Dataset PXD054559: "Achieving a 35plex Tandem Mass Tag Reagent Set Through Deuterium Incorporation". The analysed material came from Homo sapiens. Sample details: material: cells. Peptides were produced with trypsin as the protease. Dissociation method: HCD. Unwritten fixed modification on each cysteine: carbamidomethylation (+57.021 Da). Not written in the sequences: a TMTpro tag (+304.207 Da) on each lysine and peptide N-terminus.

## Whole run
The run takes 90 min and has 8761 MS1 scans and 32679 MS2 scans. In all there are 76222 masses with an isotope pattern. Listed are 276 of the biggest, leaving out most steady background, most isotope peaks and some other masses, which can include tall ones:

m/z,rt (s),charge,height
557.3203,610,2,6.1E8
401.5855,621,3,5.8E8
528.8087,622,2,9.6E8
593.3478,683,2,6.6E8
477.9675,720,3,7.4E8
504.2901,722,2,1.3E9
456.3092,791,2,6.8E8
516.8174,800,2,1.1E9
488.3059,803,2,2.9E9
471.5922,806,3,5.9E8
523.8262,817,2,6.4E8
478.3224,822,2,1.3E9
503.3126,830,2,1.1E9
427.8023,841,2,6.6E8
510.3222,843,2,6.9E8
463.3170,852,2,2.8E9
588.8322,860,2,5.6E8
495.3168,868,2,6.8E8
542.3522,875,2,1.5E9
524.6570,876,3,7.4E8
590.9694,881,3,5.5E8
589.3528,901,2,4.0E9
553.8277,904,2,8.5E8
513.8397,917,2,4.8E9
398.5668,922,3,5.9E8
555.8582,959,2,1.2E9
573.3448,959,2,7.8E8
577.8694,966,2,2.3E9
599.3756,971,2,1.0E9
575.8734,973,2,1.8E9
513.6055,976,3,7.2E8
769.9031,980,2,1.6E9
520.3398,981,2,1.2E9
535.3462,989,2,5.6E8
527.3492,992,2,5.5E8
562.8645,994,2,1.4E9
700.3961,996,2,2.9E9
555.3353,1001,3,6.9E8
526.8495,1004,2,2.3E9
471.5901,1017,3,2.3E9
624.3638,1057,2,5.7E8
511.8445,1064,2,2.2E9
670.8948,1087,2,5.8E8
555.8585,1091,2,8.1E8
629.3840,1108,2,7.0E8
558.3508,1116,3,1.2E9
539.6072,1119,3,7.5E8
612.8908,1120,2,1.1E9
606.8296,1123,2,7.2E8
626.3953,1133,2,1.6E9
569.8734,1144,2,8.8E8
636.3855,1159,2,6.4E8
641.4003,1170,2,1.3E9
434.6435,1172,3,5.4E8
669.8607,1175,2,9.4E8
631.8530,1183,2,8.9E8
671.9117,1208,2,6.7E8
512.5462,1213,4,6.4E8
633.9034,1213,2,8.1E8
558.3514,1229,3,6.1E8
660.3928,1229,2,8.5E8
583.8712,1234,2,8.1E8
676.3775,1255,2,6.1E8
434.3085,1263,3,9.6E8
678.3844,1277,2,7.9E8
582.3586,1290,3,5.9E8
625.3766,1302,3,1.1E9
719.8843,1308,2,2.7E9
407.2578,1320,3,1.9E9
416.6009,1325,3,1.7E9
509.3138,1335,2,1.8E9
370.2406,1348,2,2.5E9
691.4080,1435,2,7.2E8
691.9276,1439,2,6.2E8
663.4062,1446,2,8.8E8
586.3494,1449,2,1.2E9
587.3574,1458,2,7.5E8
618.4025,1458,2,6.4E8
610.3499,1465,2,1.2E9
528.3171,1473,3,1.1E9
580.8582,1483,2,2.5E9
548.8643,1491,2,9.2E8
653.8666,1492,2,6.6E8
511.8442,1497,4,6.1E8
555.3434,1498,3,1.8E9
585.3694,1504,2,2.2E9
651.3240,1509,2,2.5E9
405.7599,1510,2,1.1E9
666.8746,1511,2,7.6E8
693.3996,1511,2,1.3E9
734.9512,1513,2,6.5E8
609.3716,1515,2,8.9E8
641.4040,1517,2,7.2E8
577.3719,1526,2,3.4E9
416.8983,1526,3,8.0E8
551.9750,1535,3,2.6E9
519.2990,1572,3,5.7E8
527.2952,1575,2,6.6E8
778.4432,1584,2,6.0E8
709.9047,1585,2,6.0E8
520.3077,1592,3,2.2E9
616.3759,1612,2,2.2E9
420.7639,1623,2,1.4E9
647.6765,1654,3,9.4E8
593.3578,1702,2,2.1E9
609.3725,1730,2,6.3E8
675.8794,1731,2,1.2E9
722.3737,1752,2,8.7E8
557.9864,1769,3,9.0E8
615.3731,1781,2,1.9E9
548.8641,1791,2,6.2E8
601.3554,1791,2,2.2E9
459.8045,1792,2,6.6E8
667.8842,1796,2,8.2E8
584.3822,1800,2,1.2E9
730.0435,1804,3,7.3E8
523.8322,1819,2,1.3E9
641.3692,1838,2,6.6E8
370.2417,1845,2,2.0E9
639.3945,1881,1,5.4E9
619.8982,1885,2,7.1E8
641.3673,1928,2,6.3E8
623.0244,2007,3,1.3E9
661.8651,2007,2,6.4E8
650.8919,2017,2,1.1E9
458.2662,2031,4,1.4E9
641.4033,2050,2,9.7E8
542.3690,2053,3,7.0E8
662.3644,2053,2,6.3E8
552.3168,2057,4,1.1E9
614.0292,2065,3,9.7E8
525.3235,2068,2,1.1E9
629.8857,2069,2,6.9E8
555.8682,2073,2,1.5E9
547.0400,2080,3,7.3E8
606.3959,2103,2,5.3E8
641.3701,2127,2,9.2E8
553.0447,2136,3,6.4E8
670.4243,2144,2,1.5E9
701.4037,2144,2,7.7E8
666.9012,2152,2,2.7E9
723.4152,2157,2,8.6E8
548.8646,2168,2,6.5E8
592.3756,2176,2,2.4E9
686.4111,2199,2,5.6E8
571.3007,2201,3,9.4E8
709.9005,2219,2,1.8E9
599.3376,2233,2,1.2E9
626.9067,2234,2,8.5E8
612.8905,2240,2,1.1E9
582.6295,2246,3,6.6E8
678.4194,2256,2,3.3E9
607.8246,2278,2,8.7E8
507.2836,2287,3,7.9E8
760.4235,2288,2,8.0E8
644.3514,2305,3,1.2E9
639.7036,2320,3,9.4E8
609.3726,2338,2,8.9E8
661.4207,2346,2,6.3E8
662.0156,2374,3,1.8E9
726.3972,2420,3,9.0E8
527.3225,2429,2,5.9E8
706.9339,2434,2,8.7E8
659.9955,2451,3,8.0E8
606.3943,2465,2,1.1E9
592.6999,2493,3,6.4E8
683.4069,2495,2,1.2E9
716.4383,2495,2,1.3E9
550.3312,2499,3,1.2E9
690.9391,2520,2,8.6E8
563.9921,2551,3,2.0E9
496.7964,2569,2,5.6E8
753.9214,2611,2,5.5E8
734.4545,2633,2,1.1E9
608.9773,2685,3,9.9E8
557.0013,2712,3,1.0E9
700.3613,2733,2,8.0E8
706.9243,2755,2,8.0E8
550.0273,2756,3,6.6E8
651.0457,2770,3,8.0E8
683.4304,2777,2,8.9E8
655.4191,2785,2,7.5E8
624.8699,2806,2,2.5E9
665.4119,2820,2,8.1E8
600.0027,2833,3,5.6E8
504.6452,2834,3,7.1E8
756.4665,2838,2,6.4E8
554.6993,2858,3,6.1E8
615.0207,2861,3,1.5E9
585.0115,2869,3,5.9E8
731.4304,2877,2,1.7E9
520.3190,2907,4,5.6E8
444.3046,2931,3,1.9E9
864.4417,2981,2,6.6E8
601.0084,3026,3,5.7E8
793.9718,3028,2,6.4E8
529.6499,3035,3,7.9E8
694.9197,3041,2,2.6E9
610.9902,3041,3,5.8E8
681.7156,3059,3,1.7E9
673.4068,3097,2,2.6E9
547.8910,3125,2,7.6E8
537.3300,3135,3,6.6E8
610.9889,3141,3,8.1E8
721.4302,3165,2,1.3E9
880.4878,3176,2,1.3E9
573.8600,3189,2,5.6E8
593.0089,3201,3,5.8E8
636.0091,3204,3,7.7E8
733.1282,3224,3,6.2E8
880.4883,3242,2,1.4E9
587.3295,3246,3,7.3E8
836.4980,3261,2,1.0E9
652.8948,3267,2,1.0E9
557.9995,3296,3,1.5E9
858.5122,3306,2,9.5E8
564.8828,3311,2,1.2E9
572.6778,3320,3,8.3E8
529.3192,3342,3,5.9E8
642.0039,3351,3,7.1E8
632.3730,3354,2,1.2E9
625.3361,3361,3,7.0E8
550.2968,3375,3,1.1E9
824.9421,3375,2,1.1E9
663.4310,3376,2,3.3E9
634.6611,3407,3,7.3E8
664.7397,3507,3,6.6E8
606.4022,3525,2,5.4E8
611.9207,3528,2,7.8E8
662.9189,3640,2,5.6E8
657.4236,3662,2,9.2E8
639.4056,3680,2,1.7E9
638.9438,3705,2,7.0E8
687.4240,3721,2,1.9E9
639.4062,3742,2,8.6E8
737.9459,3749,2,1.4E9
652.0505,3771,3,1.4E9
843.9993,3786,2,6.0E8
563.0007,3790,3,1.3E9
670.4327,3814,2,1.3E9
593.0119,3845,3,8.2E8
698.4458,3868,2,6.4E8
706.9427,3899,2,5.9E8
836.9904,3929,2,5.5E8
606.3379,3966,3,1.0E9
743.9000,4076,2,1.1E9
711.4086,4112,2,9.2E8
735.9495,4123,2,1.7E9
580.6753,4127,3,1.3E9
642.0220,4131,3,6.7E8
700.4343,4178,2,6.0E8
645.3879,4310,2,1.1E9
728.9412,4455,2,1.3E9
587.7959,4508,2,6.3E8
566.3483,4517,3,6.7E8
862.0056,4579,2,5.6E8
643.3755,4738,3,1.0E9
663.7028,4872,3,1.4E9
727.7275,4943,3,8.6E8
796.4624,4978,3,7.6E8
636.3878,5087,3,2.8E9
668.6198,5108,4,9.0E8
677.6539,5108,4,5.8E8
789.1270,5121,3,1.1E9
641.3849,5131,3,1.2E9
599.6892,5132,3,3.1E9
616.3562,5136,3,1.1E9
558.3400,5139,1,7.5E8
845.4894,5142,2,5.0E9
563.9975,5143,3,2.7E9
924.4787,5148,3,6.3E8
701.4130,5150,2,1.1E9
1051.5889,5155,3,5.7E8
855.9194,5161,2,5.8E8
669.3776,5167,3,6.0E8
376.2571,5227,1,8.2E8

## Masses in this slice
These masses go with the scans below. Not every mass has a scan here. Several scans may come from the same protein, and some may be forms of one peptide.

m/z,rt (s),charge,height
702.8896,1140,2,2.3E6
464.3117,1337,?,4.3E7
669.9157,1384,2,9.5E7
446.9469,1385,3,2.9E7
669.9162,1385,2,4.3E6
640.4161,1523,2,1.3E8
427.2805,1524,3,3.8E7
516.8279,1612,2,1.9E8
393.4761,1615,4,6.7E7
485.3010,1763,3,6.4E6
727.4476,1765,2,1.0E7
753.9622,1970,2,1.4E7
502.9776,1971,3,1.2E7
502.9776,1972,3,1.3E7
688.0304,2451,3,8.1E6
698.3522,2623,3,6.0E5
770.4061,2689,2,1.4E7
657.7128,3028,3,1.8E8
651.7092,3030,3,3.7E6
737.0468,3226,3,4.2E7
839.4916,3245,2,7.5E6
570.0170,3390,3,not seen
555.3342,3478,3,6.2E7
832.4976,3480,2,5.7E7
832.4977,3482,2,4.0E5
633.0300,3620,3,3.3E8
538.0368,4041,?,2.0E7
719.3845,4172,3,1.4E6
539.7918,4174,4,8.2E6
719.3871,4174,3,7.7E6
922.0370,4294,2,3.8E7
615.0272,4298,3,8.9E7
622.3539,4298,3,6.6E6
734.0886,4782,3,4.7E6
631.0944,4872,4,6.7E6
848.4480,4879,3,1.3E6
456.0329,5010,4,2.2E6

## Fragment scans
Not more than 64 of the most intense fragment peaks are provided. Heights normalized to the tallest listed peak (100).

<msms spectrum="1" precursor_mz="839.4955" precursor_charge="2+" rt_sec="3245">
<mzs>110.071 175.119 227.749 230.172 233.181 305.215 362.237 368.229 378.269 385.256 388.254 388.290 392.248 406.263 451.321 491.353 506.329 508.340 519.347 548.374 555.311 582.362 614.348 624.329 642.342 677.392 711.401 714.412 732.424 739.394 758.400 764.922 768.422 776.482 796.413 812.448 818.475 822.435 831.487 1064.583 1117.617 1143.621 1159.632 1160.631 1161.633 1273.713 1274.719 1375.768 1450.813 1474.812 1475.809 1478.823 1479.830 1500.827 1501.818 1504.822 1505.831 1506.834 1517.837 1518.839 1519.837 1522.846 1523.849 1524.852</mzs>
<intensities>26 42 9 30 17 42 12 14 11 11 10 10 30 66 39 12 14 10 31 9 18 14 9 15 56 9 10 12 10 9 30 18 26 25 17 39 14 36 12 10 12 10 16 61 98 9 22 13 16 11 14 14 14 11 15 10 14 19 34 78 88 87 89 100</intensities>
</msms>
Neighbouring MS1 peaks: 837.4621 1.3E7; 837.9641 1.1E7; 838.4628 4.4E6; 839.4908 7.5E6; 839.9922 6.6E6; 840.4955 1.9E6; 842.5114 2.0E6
Best hit: TIPSLTSTSTPLR
Probability correct: 90%
Competing matches: none in contention
From: Ubiquitin carboxyl-terminal hydrolase 37 (USP37, Q86T82)
Fragment matches: b1 (406.263) | y1 (175.119) | intact tag (305.215) | b2 (519.347) | y11 (1159.632) | y3-17 (368.229) | a2 (491.353) | a1 (378.269) | y3 (385.256)

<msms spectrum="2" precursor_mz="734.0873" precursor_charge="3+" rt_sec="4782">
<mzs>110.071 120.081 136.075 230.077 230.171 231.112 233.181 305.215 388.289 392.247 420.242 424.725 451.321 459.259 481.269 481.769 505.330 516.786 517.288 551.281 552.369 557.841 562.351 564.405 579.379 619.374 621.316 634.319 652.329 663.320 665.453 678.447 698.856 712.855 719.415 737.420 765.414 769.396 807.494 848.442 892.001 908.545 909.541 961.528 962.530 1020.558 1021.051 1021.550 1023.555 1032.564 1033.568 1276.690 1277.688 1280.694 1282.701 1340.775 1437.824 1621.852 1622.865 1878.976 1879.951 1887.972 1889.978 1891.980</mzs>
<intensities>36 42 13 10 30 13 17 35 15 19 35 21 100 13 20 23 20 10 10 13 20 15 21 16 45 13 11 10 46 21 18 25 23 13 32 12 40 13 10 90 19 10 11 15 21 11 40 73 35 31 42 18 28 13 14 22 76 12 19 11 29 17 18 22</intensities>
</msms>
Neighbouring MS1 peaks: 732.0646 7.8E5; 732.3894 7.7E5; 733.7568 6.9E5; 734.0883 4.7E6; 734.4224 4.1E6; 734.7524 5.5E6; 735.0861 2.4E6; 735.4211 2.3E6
Best hit: SINDNIAIFTEVQK
Probability correct: 99%
Competing matches: none in contention
From: Cytoskeleton-associated protein 4 (CKAP4, Q07065)
Fragment matches: y1 (451.321) | b5 (848.442) | y2 (579.379) | imm(F) (120.081) | intact tag (305.215) | b7 (1032.564) | y3 (678.447) | y2-17 (562.351) | b2 (505.330) | b1 (392.247) | b6 (961.528) | b3 (619.374) | y5+i (909.541) | y5 (908.545) | y4 (807.494)

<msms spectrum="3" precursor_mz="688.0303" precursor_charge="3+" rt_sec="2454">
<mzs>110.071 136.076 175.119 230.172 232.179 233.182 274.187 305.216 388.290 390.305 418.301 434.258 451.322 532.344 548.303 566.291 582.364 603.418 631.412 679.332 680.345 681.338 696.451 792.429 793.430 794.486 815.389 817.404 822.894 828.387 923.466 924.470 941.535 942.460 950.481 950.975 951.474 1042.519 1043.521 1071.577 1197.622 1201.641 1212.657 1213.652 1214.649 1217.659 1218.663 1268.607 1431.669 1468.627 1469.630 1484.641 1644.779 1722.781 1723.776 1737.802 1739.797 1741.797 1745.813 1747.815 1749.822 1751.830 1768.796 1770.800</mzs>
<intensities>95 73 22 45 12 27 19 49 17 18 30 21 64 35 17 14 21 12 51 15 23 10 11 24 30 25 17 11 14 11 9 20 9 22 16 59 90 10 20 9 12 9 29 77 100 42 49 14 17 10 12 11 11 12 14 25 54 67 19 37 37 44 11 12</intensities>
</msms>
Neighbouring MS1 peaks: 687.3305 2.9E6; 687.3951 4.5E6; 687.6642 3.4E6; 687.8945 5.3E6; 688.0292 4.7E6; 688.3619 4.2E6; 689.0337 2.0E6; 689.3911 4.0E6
Best hit: INVYYNESSSQK with a sodium ion in place of a proton (+21.982 Da); the site is not settled
Probability correct: 90%
Competing matches: none in contention
From: Tubulin beta-6 chain (TUBB6, Q9BUF5)
Fragment matches: imm(Y) (136.076) | y1 (451.322) | b3 (631.412) | intact tag (305.216) | b2 (532.344) | b1 (418.301) | b4 (794.486) | a1 (390.305) | y9 (1431.669) | y11(2+) (822.894) | y8 (1268.607) | a3 (603.418) | y11 (1644.779) | b6 (1071.577)

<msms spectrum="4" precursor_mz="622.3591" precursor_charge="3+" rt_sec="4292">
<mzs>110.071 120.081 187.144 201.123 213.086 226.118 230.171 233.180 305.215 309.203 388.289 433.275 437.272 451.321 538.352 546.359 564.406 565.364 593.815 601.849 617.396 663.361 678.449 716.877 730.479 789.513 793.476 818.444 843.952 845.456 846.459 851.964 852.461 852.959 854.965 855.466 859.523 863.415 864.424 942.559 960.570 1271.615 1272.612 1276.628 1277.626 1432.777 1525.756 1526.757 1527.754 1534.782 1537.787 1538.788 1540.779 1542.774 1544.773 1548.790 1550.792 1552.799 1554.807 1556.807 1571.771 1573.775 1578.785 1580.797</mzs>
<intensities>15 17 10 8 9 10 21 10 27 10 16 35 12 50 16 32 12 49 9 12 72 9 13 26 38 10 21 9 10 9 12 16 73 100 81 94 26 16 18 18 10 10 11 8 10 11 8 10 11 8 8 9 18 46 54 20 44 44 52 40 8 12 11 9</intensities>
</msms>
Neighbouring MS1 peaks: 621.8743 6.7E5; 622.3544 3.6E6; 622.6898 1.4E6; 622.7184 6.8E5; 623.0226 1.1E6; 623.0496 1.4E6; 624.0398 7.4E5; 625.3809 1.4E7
Best hit: none found

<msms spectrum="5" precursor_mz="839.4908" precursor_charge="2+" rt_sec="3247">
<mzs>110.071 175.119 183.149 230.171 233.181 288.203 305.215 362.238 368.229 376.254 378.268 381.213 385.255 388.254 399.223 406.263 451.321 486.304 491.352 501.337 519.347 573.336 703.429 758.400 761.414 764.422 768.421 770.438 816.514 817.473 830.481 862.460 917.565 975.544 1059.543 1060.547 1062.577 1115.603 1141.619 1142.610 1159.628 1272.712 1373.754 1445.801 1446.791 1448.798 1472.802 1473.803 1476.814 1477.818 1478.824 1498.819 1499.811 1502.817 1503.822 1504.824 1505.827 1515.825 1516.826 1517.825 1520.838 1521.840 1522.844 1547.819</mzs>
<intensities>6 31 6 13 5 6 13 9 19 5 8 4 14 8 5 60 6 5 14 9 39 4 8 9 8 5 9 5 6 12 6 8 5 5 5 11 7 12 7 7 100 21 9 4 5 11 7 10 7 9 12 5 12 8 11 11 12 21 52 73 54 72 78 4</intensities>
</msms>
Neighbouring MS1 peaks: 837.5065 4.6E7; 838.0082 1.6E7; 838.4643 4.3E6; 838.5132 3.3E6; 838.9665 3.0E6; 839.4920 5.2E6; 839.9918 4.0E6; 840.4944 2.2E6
Same precursor as scan 1 and at about the same time. Recurring here: scan 1's b1, b2, y1, y3 and y11.
Best hit: TIPSLTSTSTPLR
Probability correct: 99%
Competing matches: none in contention
From: Ubiquitin carboxyl-terminal hydrolase 37 (USP37, Q86T82)
Fragment matches: y11 (1159.628) | b1 (406.263) | b2 (519.347) | y1 (175.119) | y12 (1272.712) | y3-17 (368.229) | a2 (491.352) | y3 (385.255) | intact tag (305.215) | b2-18 (501.337) | b4 (703.429) | y7 (761.414) | a1 (378.268) | y8 (862.460) | y10 (1062.577) | y11-17 (1142.610) | y11-18 (1141.619) | p-18(2+) (830.481) | b5 (816.514) | y2 (288.203) | internal PSLT (399.223) | y4 (486.304) | y9 (975.544) | b6 (917.565) | y5 (573.336) | y7(2+) (381.213)

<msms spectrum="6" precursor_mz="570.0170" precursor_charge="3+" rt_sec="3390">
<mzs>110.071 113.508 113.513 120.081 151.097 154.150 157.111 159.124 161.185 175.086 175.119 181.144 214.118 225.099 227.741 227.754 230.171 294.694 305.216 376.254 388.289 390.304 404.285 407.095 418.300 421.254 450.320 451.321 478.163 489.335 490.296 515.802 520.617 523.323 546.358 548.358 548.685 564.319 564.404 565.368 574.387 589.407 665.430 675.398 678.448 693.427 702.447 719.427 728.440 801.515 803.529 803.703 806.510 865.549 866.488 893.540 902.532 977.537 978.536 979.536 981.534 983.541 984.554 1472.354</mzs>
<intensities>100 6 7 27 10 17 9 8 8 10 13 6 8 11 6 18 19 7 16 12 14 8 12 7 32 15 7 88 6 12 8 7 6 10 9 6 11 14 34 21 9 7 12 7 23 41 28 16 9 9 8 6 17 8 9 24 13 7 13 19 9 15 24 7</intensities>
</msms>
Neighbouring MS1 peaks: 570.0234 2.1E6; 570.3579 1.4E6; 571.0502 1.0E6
Best hit: IFQLSHNIK
Probability correct: 99%
Competing matches: none in contention
From: Ubiquitin carboxyl-terminal hydrolase 37 (USP37, Q86T82)
Fragment matches: imm(H) (110.071) | y1 (451.321) | b3 (693.427) | y2 (564.404) | b1 (418.300) | imm(F) (120.081) | b5 (893.540) | y3 (678.448) | b2 (565.368) | b4 (806.510) | intact tag (305.216) | y5 (902.532) | a3 (665.430) | internal SH (225.099) | a5 (865.549) | a1 (390.304) | b6(2+) (515.802)

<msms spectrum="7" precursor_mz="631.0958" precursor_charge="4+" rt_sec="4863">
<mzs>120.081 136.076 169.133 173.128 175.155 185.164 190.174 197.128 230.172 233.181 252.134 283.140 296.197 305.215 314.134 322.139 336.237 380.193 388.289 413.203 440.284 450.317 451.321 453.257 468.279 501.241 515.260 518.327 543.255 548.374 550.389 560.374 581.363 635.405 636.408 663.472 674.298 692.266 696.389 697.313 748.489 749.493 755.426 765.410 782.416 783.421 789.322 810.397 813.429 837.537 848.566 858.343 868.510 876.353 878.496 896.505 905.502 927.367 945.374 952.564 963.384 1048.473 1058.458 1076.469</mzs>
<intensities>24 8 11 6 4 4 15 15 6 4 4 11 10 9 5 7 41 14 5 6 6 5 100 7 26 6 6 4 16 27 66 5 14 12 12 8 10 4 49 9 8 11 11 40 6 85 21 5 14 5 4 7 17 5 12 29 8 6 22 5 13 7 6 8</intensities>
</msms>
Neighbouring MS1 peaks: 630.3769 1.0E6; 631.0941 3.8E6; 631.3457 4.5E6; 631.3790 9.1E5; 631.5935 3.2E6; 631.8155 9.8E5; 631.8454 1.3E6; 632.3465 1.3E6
Best hit: YLDSIPPGQYMDSSLVK
Probability correct: 99%
Competing matches: none in contention
From: Cyclin-dependent kinase 1 (CDK1, P06493)
Fragment matches: y1 (451.321) | b4 (783.421) | y2 (550.389) | b3 (696.389) | b4-18 (765.410) | b5 (896.505) | b1 (468.279) | a5 (868.510) | internal PPGQY (543.255) | internal PPGQ (380.193) | b2 (581.363) | y12(2+) (813.429) | b5-18 (878.496) | internal PGQ (283.140) | a4 (755.426) | internal PPGQYM (674.298) | intact tag (305.215) | y3 (663.472) | imm(Y) (136.076) | internal DSIP (413.203) | a1 (440.284) | y5 (837.537) | y6 (952.564) | internal PPG (252.134) | internal PGQYMD (692.266)

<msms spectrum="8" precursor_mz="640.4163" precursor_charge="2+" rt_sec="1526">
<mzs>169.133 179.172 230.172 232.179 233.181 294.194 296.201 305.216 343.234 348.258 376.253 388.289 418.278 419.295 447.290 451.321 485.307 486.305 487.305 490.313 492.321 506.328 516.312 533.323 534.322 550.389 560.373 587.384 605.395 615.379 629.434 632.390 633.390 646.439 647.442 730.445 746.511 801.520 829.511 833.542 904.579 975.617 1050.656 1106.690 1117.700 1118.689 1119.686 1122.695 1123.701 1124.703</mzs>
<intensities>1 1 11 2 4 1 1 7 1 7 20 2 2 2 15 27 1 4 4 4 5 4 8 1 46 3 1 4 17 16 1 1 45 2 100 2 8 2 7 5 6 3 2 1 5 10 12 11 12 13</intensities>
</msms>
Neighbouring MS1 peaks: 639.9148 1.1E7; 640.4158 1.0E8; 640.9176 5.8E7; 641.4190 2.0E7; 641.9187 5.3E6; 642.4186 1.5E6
Best hit: AASVPVK
Probability correct: 99%
Competing matches: none in contention
From: Treacle protein (TCOF1, Q13428)
Fragment matches: y3 (647.442) | b3 (534.322) | b4 (633.390) | y1 (451.321) | b1 (376.253) | a4 (605.395) | b4-18 (615.379) | b2 (447.290) | b3-18 (516.312) | y4 (746.511) | intact tag (305.216) | b6 (829.511) | a1 (348.258) | y6 (904.579) | y5 (833.542) | a3 (506.328) | y2 (550.389) | a2 (419.295) | b5 (730.445) | a6 (801.520) | y3-18 (629.434)

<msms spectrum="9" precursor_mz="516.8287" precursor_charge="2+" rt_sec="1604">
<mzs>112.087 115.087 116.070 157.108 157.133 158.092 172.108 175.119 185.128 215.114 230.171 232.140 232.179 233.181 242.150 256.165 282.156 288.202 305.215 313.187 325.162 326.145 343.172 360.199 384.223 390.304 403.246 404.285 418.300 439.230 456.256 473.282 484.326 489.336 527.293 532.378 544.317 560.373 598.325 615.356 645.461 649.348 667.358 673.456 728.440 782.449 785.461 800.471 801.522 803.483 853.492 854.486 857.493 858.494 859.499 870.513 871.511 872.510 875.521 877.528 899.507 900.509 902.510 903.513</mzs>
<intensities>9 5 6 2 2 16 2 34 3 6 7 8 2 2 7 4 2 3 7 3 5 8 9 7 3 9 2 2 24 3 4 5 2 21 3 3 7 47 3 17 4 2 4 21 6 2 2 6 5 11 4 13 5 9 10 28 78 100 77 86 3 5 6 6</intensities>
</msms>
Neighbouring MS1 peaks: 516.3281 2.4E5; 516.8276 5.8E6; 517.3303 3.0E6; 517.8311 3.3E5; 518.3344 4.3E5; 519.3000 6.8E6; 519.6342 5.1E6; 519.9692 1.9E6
Best hit: LAALQGR
Probability correct: 99%
Competing matches: none in contention
From: Cytoskeleton-associated protein 4 (CKAP4, Q07065) (or a close relative)
Fragment matches: b3 (560.373) | y1 (175.119) | b1 (418.300) | b4 (673.456) | b2 (489.336) | y6 (615.356) | y1-17 (158.092) | imm(R-17) (112.087) | y3-17 (343.172) | a1 (390.304) | y2 (232.140) | intact tag (305.215) | y5 (544.317) | y3 (360.199) | y2-17 (215.114) | b5 (801.522) | y4 (473.282) | y4-17 (456.256) | internal AAL (256.165) | a4 (645.461) | y6-17 (598.325) | y5-17 (527.293) | a3 (532.378) | internal AALQ (384.223) | internal ALQ (313.187) | y1-18 (157.108)

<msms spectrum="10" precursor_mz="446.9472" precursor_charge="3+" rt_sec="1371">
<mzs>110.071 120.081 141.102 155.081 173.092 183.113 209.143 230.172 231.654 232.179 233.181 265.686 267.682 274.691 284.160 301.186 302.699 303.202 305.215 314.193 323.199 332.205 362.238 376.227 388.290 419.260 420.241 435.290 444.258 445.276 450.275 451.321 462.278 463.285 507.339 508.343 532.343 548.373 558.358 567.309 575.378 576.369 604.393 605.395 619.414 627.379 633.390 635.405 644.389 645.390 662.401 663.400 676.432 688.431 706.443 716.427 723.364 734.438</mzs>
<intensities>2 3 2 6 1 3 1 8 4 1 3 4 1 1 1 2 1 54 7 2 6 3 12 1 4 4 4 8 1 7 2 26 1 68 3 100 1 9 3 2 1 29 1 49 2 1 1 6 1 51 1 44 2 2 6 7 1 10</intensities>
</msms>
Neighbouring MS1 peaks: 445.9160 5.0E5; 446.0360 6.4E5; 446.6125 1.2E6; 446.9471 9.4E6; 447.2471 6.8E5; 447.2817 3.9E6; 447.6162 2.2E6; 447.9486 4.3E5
Best hit: GTISAPGK
Probability correct: 99%
Competing matches: none in contention
From: Treacle protein (TCOF1, Q13428)
Fragment matches: y2 (508.343) | b2 (463.285) | y3(2+) (303.202) | b4-18 (645.390) | y3 (605.395) | b4 (663.400) | b3 (576.369) | y1 (451.321) | b1 (362.238) | b5 (734.438) | a3 (548.373) | a2 (435.290) | intact tag (305.215) | b2-18 (445.276) | b5-18 (716.427) | a5 (706.443) | a4 (635.405) | internal PG (155.081) | b3-18 (558.358) | y4 (676.432)

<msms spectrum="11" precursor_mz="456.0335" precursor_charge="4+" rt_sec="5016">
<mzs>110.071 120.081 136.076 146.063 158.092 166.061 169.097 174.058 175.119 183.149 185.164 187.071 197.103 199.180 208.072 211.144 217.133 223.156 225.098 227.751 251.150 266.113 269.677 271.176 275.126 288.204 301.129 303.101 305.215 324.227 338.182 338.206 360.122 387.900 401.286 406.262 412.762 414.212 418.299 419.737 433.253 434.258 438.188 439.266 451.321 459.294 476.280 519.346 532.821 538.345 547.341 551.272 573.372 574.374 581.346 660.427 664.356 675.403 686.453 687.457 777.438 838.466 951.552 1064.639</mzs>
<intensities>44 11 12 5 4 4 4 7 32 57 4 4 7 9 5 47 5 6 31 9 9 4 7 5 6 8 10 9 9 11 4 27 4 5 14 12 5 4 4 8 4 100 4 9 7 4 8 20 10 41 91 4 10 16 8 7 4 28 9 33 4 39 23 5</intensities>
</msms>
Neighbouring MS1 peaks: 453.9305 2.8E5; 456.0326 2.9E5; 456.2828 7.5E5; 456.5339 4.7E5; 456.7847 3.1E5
Best hit: ELLPLIYHHLLR
Probability correct: 99%
Competing matches: none in contention
From: Treacle protein (TCOF1, Q13428)
Fragment matches: b1 (434.258) | b2 (547.341) | internal LP-28 (183.149) | internal LP (211.144) | imm(H) (110.071) | y4 (538.345) | y6 (838.466) | y1 (175.119) | y5 (675.403) | y5(2+) (338.206) | y7 (951.552) | a2 (519.346) | y3 (401.286) | a1 (406.262) | imm(Y) (136.076) | internal LLP (324.227) | y8(2+) (532.821) | internal YH (301.129) | intact tag (305.215) | internal HL (251.150) | y2 (288.204) | y9(2+) (581.346) | y6(2+) (419.737) | y7(2+) (476.280) | b3 (660.427) | y4(2+) (269.677) | internal HL-28 (223.156) | internal HH (275.126) | y8 (1064.639) | y9(3+) (387.900) | y2-17 (271.176) | internal IYHH (551.272) | internal YHH (438.188) | internal IYH (414.212) | y1-17 (158.092)

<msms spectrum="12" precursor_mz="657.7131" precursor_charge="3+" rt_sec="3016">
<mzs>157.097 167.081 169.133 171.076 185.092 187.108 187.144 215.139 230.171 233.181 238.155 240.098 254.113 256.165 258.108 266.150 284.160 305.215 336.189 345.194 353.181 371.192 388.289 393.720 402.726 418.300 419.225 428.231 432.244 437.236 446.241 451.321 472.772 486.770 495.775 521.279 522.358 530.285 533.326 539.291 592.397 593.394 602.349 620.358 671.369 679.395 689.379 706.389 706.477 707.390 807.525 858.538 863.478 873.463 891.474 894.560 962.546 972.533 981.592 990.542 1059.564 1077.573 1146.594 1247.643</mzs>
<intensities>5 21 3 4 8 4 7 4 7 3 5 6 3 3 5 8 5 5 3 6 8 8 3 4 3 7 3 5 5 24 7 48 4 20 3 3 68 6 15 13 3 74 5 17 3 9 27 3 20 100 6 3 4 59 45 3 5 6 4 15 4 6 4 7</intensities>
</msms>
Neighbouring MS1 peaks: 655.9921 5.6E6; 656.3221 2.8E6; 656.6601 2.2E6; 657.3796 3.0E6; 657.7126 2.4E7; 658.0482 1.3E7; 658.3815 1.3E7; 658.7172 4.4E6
Best hit: LDSSPSVSSTLAAK
Probability correct: 99%
Competing matches: none in contention
From: Treacle protein (TCOF1, Q13428)
Fragment matches: b4 (707.390) | y3 (593.394) | y2 (522.358) | b6-18 (873.463) | y1 (451.321) | b6 (891.474) | b4-18 (689.379) | internal SP-18 (167.081) | y4 (706.477) | b3 (620.358) | b2 (533.326) | b7 (990.542) | a4 (679.395) | internal SP (185.092) | internal SPSV (371.192) | internal PSV-18 (266.150) | b10-18 (1247.643) | b1 (418.300) | internal TL-28 (187.144) | b8 (1077.573) | b7-18 (972.533) | y5 (807.525) | b3-18 (602.349) | intact tag (305.215) | a7 (962.546) | internal PSV (284.160) | internal SP-28 (157.097) | internal SV (187.108) | b9-18 (1146.594) | b8-18 (1059.564) | a6 (863.478) | internal TL (215.139) | y7 (981.592) | internal LAA (256.165) | y6 (894.560)

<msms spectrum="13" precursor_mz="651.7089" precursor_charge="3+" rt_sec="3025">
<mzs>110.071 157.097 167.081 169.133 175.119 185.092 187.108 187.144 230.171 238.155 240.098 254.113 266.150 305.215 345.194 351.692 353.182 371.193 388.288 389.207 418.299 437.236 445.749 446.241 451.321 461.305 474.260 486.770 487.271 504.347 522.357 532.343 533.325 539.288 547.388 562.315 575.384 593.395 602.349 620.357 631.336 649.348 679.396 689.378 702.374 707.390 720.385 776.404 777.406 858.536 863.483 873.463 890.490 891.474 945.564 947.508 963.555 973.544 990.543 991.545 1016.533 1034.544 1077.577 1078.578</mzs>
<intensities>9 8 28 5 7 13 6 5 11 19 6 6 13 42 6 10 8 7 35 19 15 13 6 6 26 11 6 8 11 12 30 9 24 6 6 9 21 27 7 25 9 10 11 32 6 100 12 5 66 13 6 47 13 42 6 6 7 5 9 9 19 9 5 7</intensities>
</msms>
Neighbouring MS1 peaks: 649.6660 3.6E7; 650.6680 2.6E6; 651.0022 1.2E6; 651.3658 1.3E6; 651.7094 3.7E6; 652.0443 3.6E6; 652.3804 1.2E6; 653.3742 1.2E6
Best hit: no peptide assigned

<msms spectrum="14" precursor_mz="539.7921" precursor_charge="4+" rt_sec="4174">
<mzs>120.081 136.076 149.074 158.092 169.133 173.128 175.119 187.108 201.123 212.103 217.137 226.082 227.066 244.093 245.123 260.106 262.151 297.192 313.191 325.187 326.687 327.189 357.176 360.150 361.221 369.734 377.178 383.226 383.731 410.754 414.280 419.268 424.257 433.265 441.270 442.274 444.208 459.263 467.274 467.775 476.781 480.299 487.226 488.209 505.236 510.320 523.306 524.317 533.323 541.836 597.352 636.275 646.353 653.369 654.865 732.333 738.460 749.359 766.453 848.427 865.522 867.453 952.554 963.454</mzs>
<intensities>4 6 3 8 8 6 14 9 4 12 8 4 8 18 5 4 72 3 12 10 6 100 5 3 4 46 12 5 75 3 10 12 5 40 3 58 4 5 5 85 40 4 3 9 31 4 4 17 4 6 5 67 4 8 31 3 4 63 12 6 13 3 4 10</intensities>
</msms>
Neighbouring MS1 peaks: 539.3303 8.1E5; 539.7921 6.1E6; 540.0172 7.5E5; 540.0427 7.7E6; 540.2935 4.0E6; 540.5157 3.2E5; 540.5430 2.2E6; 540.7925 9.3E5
Best hit: HPNIVSLQDVLMQDSR
Probability correct: 99%
Competing matches: none in contention
From: Cyclin-dependent kinase 1 (CDK1, P06493)
Fragment matches: b3(2+) (327.189) | b6-18(2+) (467.775) | b4(2+) (383.731) | y2 (262.151) | y5 (636.275) | y6 (749.359) | b1 (442.274) | b5(2+) (433.265) | b6(2+) (476.781) | b9(2+) (654.865) | y4 (505.236) | internal QD (244.093) | b7-18(2+) (524.317) | y1 (175.119) | b5 (865.522) | internal PN (212.103) | b4 (766.453) | y3 (377.178) | a1 (414.280) | internal PNI (325.187) | y8 (963.454) | y4-17 (488.209) | internal VS (187.108) | b3 (653.369) | y1-17 (158.092) | y7 (848.427) | internal SL-28 (173.128) | b8(2+) (597.352) | b5-18(2+) (424.257) | y2-17 (245.123) | internal LQD (357.176) | internal SL (201.123) | b9-17(2+) (646.353) | a4 (738.460) | internal SLQD (444.208) | internal MQ (260.106) | b7(2+) (533.323) | b6 (952.554) | y3-17 (360.150) | y6-17 (732.333) | y4-18 (487.226)

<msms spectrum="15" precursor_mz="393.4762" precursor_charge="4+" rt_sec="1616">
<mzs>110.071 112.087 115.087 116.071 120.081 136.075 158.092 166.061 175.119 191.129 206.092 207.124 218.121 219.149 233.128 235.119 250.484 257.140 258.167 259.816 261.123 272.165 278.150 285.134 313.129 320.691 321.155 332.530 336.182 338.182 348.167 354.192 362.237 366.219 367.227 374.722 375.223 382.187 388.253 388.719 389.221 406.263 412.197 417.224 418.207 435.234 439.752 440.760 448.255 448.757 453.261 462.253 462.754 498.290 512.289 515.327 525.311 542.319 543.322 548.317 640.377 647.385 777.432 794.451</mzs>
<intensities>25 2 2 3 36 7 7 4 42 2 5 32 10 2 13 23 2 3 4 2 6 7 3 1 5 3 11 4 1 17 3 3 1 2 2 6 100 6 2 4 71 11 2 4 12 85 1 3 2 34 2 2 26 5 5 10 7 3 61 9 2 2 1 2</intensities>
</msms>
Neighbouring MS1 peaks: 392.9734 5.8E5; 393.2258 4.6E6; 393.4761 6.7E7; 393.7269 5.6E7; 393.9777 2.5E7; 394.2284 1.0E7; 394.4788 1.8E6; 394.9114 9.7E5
Best hit: THPHFVIPYR
Probability correct: 99%
Competing matches: none in contention
From: Amyloid-beta precursor protein (APP, P05067)
Fragment matches: y3 (435.234) | b4(2+) (389.221) | b2 (543.322) | y1 (175.119) | imm(F) (120.081) | internal HP-28 (207.124) | b5(2+) (462.754) | imm(H) (110.071) | internal HP (235.119) | y2 (338.182) | internal PY-28 (233.128) | y3-17 (418.207) | y2-17 (321.155) | b1 (406.263) | y3(2+) (218.121) | a2 (515.327) | y4 (548.317) | y1-17 (158.092) | imm(Y) (136.075) | b2(2+) (272.165) | b2-18 (525.311) | internal PHF (382.187) | internal PY (261.123) | b6(2+) (512.289) | y3-18 (417.224) | b3(2+) (320.691) | internal HF-28 (257.140) | b3 (640.377) | imm(R-17) (112.087) | y5 (647.385) | y6 (794.451) | b4(3+) (259.816) | internal HF (285.134) | b4 (777.432)

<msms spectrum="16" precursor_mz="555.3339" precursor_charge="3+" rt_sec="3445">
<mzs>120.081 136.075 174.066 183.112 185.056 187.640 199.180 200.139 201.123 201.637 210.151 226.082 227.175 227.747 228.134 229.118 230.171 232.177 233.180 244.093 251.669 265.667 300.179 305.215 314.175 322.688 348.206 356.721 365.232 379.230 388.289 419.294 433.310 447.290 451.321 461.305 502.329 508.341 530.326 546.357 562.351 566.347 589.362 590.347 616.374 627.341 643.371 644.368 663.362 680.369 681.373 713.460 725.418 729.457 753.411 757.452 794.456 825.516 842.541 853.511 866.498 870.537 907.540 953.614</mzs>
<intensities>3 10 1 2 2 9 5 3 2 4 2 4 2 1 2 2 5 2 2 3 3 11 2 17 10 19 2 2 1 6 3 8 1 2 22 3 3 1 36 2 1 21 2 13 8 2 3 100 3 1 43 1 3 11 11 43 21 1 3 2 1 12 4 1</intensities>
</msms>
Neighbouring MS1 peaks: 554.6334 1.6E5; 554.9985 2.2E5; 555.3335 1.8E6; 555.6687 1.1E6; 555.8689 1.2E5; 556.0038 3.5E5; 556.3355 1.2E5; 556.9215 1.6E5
Best hit: PQNLLIDDK
Probability correct: 99%
Competing matches: none in contention
From: Cyclin-dependent kinase 1 (CDK1, P06493)
Fragment matches: b3 (644.368) | b4 (757.452) | y3 (681.373) | b2 (530.326) | y1 (451.321) | y2 (566.347) | y4 (794.456) | intact tag (305.215) | b5 (870.537) | a4 (729.457) | a3 (616.374) | internal LL-28 (199.180) | y5 (907.540) | internal NL-28 (200.139) | a2 (502.329) | y3-18 (663.362) | a5 (842.541) | internal ID (229.118) | internal ID-28 (201.123) | b5-17 (853.511) | internal NL (228.134) | internal LL (227.175) | b3-17 (627.341) | y1-18 (433.310)

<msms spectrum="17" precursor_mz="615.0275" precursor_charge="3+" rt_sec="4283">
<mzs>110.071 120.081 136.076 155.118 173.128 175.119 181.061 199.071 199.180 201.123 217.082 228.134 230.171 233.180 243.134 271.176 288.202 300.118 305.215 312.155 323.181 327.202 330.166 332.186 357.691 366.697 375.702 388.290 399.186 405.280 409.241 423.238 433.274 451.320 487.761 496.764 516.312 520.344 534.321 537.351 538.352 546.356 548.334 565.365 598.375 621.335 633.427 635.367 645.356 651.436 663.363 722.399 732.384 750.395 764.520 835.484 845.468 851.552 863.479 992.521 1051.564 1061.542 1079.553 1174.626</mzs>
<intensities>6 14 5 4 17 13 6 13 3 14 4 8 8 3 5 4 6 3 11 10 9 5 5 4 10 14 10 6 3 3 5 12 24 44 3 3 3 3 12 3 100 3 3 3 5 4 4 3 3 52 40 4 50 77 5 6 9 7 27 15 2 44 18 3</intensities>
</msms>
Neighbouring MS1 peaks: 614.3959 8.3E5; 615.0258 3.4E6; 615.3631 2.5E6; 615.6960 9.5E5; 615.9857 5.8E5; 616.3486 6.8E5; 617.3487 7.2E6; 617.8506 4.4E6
Best hit: QTESLESLLSK
Probability correct: 99%
Competing matches: none in contention
From: Cytoskeleton-associated protein 4 (CKAP4, Q07065)
Fragment matches: y2 (538.352) | b4 (750.395) | y3 (651.436) | b4-18 (732.384) | y1 (451.320) | b7-18 (1061.542) | b3 (663.363) | b5 (863.479) | b1 (433.274) | b7 (1079.553) | internal SL-28 (173.128) | b6 (992.521) | internal SL (201.123) | internal ES-18 (199.071) | b2 (534.321) | intact tag (305.215) | internal ESL-18 (312.155) | b5-18 (845.468) | y5 (851.552) | a5 (835.484) | internal LE (243.134) | internal ESL (330.166) | y4 (764.520) | internal ES (217.082) | a4 (722.399) | y3-18 (633.427) | b2-18 (516.312) | a3 (635.367) | b8-18 (1174.626) | a1 (405.280) | y2-18 (520.344) | b3-18 (645.356) | a7 (1051.564)

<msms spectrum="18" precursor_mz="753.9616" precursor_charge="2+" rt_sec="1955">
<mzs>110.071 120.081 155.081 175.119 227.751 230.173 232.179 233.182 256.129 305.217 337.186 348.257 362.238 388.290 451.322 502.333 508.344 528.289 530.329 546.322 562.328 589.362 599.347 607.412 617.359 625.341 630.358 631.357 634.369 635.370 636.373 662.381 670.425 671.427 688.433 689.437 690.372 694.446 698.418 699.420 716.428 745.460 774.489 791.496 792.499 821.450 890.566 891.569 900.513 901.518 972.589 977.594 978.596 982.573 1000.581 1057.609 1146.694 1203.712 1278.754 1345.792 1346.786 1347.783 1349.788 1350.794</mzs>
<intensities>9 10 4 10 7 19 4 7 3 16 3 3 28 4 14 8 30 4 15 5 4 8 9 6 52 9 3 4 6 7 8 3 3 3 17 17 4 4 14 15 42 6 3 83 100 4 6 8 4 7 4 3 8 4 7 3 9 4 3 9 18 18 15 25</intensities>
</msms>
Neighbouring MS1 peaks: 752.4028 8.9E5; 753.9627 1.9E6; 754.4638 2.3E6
Best hit: GPASVPSVGK
Probability correct: 99%
Competing matches: none in contention
From: Treacle protein (TCOF1, Q13428)
Fragment matches: y5 (791.496) | b4 (617.359) | b5 (716.428) | y2 (508.344) | b1 (362.238) | a5 (688.433) | intact tag (305.217) | b3 (530.329) | y1 (451.322) | b5-18 (698.418) | b4-18 (599.347) | a4 (589.362) | a3 (502.333) | y3 (607.412) | y6 (890.566) | b7 (900.513) | y4 (694.446) | internal PAS (256.129) | y7 (977.594)

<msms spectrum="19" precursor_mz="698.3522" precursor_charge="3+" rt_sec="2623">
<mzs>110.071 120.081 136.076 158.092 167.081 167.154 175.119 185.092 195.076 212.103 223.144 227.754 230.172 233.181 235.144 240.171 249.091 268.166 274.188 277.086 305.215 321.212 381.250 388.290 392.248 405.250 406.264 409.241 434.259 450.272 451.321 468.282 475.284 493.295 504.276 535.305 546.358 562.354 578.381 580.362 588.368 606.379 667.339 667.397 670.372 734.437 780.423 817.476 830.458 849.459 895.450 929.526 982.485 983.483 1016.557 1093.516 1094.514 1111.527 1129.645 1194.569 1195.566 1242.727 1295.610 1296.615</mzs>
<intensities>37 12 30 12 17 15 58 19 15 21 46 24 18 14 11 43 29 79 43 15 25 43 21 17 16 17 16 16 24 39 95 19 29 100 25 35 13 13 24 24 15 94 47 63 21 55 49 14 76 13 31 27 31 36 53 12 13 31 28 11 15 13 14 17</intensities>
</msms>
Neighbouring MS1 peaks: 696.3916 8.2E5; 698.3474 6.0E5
Best hit: STLQTM[+15.9949]ESDIYTEVR
Probability correct: 99%
Competing matches: none in contention
From: Cytoskeleton-associated protein 4 (CKAP4, Q07065)
Fragment matches: b2 (493.295) | b3 (606.379) | y1 (175.119) | b4 (734.437) | y6 (780.423) | y5 (667.339) | y2 (274.188) | y8+i (983.483) | y7 (895.450) | y9 (1111.527) | y8 (982.485) | imm(Y) (136.076) | b2-18 (475.284) | y4 (504.276) | intact tag (305.215) | a3 (578.381) | b9-18+i (1296.615) | b1 (392.248) | y10-64+i (1195.566) | b3-18 (588.368) | b5-18 (817.476) | b9-18 (1295.610) | y9-18+i (1094.514) | y9-18 (1093.516) | y1-17 (158.092) | y10-64 (1194.569)

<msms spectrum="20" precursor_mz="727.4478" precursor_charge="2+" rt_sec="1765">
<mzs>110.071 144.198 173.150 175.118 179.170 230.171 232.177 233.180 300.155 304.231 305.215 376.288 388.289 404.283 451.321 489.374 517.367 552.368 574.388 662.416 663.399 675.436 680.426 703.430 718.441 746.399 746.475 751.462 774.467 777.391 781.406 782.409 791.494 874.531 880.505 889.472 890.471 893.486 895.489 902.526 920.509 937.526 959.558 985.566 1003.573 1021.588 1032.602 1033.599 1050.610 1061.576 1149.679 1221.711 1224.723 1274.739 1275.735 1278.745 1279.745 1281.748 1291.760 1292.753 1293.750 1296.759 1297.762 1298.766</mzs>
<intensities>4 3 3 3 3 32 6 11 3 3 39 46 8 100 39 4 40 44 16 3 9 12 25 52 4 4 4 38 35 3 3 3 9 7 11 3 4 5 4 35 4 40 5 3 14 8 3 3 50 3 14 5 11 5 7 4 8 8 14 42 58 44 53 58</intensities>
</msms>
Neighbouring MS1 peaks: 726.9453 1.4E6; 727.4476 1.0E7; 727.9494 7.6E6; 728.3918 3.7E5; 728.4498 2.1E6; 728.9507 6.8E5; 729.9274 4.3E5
Best hit: VLGEAQTK
Probability correct: 99%
Competing matches: none in contention
From: Myb-binding protein 1A (MYBBP1A, Q9BQG0)
Fragment matches: b1 (404.283) | b4 (703.430) | y7 (1050.610) | a1 (376.288) | y2 (552.368) | b2 (517.367) | y6 (937.526) | intact tag (305.215) | y1 (451.321) | y4 (751.462) | b6 (902.526) | b5 (774.467) | y3 (680.426) | b3 (574.388) | b7 (1003.573) | a4 (675.436) | y5 (880.505) | y3-17 (663.399) | a6 (874.531) | a5 (746.475) | a2 (489.374) | p-18(2+) (718.441) | y7-18+i (1033.599) | b7-18 (985.566) | y7-18 (1032.602) | internal LGE (300.155) | y3-18 (662.416)

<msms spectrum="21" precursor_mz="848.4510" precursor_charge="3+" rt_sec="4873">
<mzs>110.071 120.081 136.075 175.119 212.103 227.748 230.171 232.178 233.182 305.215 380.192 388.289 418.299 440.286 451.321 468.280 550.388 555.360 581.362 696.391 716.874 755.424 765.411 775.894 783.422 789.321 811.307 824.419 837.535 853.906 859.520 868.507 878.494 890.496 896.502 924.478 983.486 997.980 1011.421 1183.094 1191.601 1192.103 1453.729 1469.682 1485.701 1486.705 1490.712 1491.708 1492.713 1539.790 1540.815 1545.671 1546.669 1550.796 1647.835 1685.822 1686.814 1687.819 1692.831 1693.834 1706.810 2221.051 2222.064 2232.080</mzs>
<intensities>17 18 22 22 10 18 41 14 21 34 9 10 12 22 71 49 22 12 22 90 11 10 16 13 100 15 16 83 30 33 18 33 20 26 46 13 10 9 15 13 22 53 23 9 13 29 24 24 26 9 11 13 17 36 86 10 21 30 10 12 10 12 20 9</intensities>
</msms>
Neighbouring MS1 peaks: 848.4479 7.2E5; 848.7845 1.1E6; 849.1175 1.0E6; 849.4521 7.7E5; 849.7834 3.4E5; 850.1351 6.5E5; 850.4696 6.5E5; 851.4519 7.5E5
Against scan 7, this peptide measures about 21.98 Da heavier. The peaks in common include that scan's b1, b2, b3, b4, b5, y1, y2 and y5. Shifted by that mass, divided by the ion's charge: that scan's y12(2+) to 824.419.
Best hit: YLDSIPPGQYMDSSLVK and a sodium ion in place of a proton (+21.982 Da), position not fixed by the fragments
Probability correct: 90%
Competing matches: none in contention
From: Cyclin-dependent kinase 1 (CDK1, P06493)
Fragment matches: b4 (783.422) | b3 (696.391) | y12 (1647.835) | y12(2+) (824.419) | y1 (451.321) | b1 (468.280) | b5 (896.502) | y11 (1550.796) | intact tag (305.215) | a5 (868.507) | y5 (837.535) | y10 (1453.729) | a1 (440.286) | y2 (550.388) | b2 (581.362) | imm(Y) (136.075) | b5-18 (878.494) | b4-18 (765.411) | y11(2+) (775.894) | y14(2+) (924.478) | b12 (1706.810) | a4 (755.424) | internal PPGQ (380.192)

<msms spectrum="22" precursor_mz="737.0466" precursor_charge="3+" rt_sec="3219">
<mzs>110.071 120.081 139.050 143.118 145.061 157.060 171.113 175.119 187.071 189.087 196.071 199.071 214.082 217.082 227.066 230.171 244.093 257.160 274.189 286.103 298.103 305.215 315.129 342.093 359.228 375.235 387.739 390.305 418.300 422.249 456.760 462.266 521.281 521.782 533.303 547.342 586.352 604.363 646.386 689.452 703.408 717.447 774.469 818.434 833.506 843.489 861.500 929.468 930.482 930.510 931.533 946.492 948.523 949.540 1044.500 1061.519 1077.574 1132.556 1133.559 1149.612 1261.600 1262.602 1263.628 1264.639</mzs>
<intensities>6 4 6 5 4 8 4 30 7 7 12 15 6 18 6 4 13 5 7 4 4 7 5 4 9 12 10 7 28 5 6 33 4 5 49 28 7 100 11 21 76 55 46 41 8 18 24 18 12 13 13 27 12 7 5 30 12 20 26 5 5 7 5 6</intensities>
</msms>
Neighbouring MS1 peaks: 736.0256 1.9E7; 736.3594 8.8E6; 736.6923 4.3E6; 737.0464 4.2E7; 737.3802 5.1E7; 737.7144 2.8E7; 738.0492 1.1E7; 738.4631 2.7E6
Best hit: LEGLGSSEADQDGLASTVR
Probability correct: 99%
Competing matches: none in contention
From: Cytoskeleton-associated protein 4 (CKAP4, Q07065)
Fragment matches: b3 (604.363) | y7 (703.408) | b4 (717.447) | y5 (533.303) | b5 (774.469) | y8 (818.434) | y4 (462.266) | y10 (1061.519) | y1 (175.119) | b2 (547.342) | b1 (418.300) | y9 (946.492) | y11+i (1133.559) | b6 (861.500) | a4 (689.452) | y11 (1132.556) | y9-17 (929.468) | internal SE (217.082) | b6-18 (843.489) | internal SE-18 (199.071) | internal DQ (244.093) | b7-18 (930.510) | y3 (375.235) | b7 (948.523) | b8 (1077.574) | y6 (646.386) | a6 (833.506) | y12+i (1262.602) | b3-18 (586.352) | y2 (274.189) | a1 (390.305) | internal ST (189.087) | intact tag (305.215) | internal EG (187.071) | b10+i (1264.639) | y10-17 (1044.500) | b10 (1263.628) | y2-17 (257.160) | internal ADQ (315.129) | internal GL-28 (143.118) | y12 (1261.600) | internal GS (145.061) | internal GL (171.113)

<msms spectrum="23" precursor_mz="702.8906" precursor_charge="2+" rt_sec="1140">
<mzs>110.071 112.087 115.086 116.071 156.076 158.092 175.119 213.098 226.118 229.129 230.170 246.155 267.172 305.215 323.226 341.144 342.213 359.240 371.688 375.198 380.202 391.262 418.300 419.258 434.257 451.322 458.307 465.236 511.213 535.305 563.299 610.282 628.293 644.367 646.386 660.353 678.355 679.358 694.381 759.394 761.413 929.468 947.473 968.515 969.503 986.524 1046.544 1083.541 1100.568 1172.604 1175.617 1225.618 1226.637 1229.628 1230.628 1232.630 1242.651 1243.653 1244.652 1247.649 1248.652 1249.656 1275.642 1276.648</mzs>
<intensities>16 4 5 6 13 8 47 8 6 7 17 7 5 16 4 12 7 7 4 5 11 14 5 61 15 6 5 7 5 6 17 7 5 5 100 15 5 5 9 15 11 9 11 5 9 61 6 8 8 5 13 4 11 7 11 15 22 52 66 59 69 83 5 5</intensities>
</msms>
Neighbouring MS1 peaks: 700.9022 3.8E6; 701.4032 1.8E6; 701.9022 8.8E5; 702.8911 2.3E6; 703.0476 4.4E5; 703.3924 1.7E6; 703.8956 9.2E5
Best hit: NPQN[+0.9840]STVLAR
Probability correct: 99%
Competing matches: none in contention
From: Treacle protein (TCOF1, Q13428)
Fragment matches: y6 (646.386) | b1 (419.258) | y9 (986.524) | y1 (175.119) | intact tag (305.215) | b4 (759.394) | a1 (391.262) | internal PQN[+0.9840] (341.144) | b6 (947.473) | y7 (761.413) | p-17(2+) (694.381) | y9-17 (969.503) | b6-18 (929.468) | y1-17 (158.092) | y2 (246.155) | y2-17 (229.129) | y3 (359.240) | y3-17 (342.213) | b7 (1046.544) | y9-18 (968.515) | b3 (644.367) | y4 (458.307) | internal PQN[+0.9840]STV (628.293) | imm(R-17) (112.087)

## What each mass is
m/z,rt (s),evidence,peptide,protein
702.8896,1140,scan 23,NPQN[+0.9840]STVLAR,TCOF1
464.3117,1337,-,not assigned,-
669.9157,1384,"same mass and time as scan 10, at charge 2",GTISAPGK,TCOF1
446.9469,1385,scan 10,GTISAPGK,TCOF1
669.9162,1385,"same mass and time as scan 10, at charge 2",GTISAPGK,TCOF1
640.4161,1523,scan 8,AASVPVK,TCOF1
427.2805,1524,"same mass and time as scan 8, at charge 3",AASVPVK,TCOF1
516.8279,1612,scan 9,LAALQGR,CKAP4 (or a close relative)
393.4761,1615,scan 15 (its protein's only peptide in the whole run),THPHFVIPYR,APP (rests on one peptide)
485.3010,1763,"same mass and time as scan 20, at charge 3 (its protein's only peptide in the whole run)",VLGEAQTK,MYBBP1A (rests on one peptide)
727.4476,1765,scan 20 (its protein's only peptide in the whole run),VLGEAQTK,MYBBP1A (rests on one peptide)
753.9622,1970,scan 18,GPASVPSVGK,TCOF1
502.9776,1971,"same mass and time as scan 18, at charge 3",GPASVPSVGK,TCOF1
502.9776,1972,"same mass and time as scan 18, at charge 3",GPASVPSVGK,TCOF1
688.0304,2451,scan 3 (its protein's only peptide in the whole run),"INVYYNESSSQK and a sodium ion in place of a proton (+21.982 Da), position not fixed by the fragments",TUBB6 (rests on one peptide)
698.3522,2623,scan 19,STLQTM[+15.9949]ESDIYTEVR,CKAP4
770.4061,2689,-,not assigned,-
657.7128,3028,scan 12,LDSSPSVSSTLAAK,TCOF1
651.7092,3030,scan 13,not assigned,-
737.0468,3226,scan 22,LEGLGSSEADQDGLASTVR,CKAP4
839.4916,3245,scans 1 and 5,TIPSLTSTSTPLR,USP37
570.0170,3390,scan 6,IFQLSHNIK,USP37
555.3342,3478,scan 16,PQNLLIDDK,CDK1
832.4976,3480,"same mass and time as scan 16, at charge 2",PQNLLIDDK,CDK1
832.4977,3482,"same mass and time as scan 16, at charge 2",PQNLLIDDK,CDK1
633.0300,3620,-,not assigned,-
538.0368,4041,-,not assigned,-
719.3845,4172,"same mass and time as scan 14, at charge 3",HPNIVSLQDVLMQDSR,CDK1
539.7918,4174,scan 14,HPNIVSLQDVLMQDSR,CDK1
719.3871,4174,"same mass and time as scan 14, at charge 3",HPNIVSLQDVLMQDSR,CDK1
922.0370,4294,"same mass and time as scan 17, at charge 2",QTESLESLLSK,CKAP4
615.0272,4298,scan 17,QTESLESLLSK,CKAP4
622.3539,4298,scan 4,not assigned,-
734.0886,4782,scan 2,SINDNIAIFTEVQK,CKAP4
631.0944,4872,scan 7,YLDSIPPGQYMDSSLVK,CDK1
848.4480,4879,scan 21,"YLDSIPPGQYMDSSLVK plus a sodium ion in place of a proton (+21.982 Da), site not determined",CDK1
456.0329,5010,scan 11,ELLPLIYHHLLR,TCOF1

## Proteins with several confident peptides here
- Scans 1, 5 and 6: 2 peptides of Ubiquitin carboxyl-terminal hydrolase 37 (USP37, Q86T82). These scans cover residues 50-58 and 182-194 of its 979 residues.
- Scans 2, 9, 17, 19 and 22: 5 peptides of Cytoskeleton-associated protein 4 (CKAP4, Q07065). These scans cover residues 247-260, 312-326, 430-440 and 448-473 of its 602 residues. 1 of the peptides could also come from a close relative.
- Scans 7, 14, 16 and 21: 3 peptides of Cyclin-dependent kinase 1 (CDK1, P06493). These scans cover residues 60-75, 90-106 and 131-139 of its 297 residues.
- Scans 8, 10, 11, 12, 18 and 23: 6 peptides of Treacle protein (TCOF1, Q13428). These scans cover residues 9-20, 726-732, 804-811, 833-852 and 1225-1238 of its 1488 residues.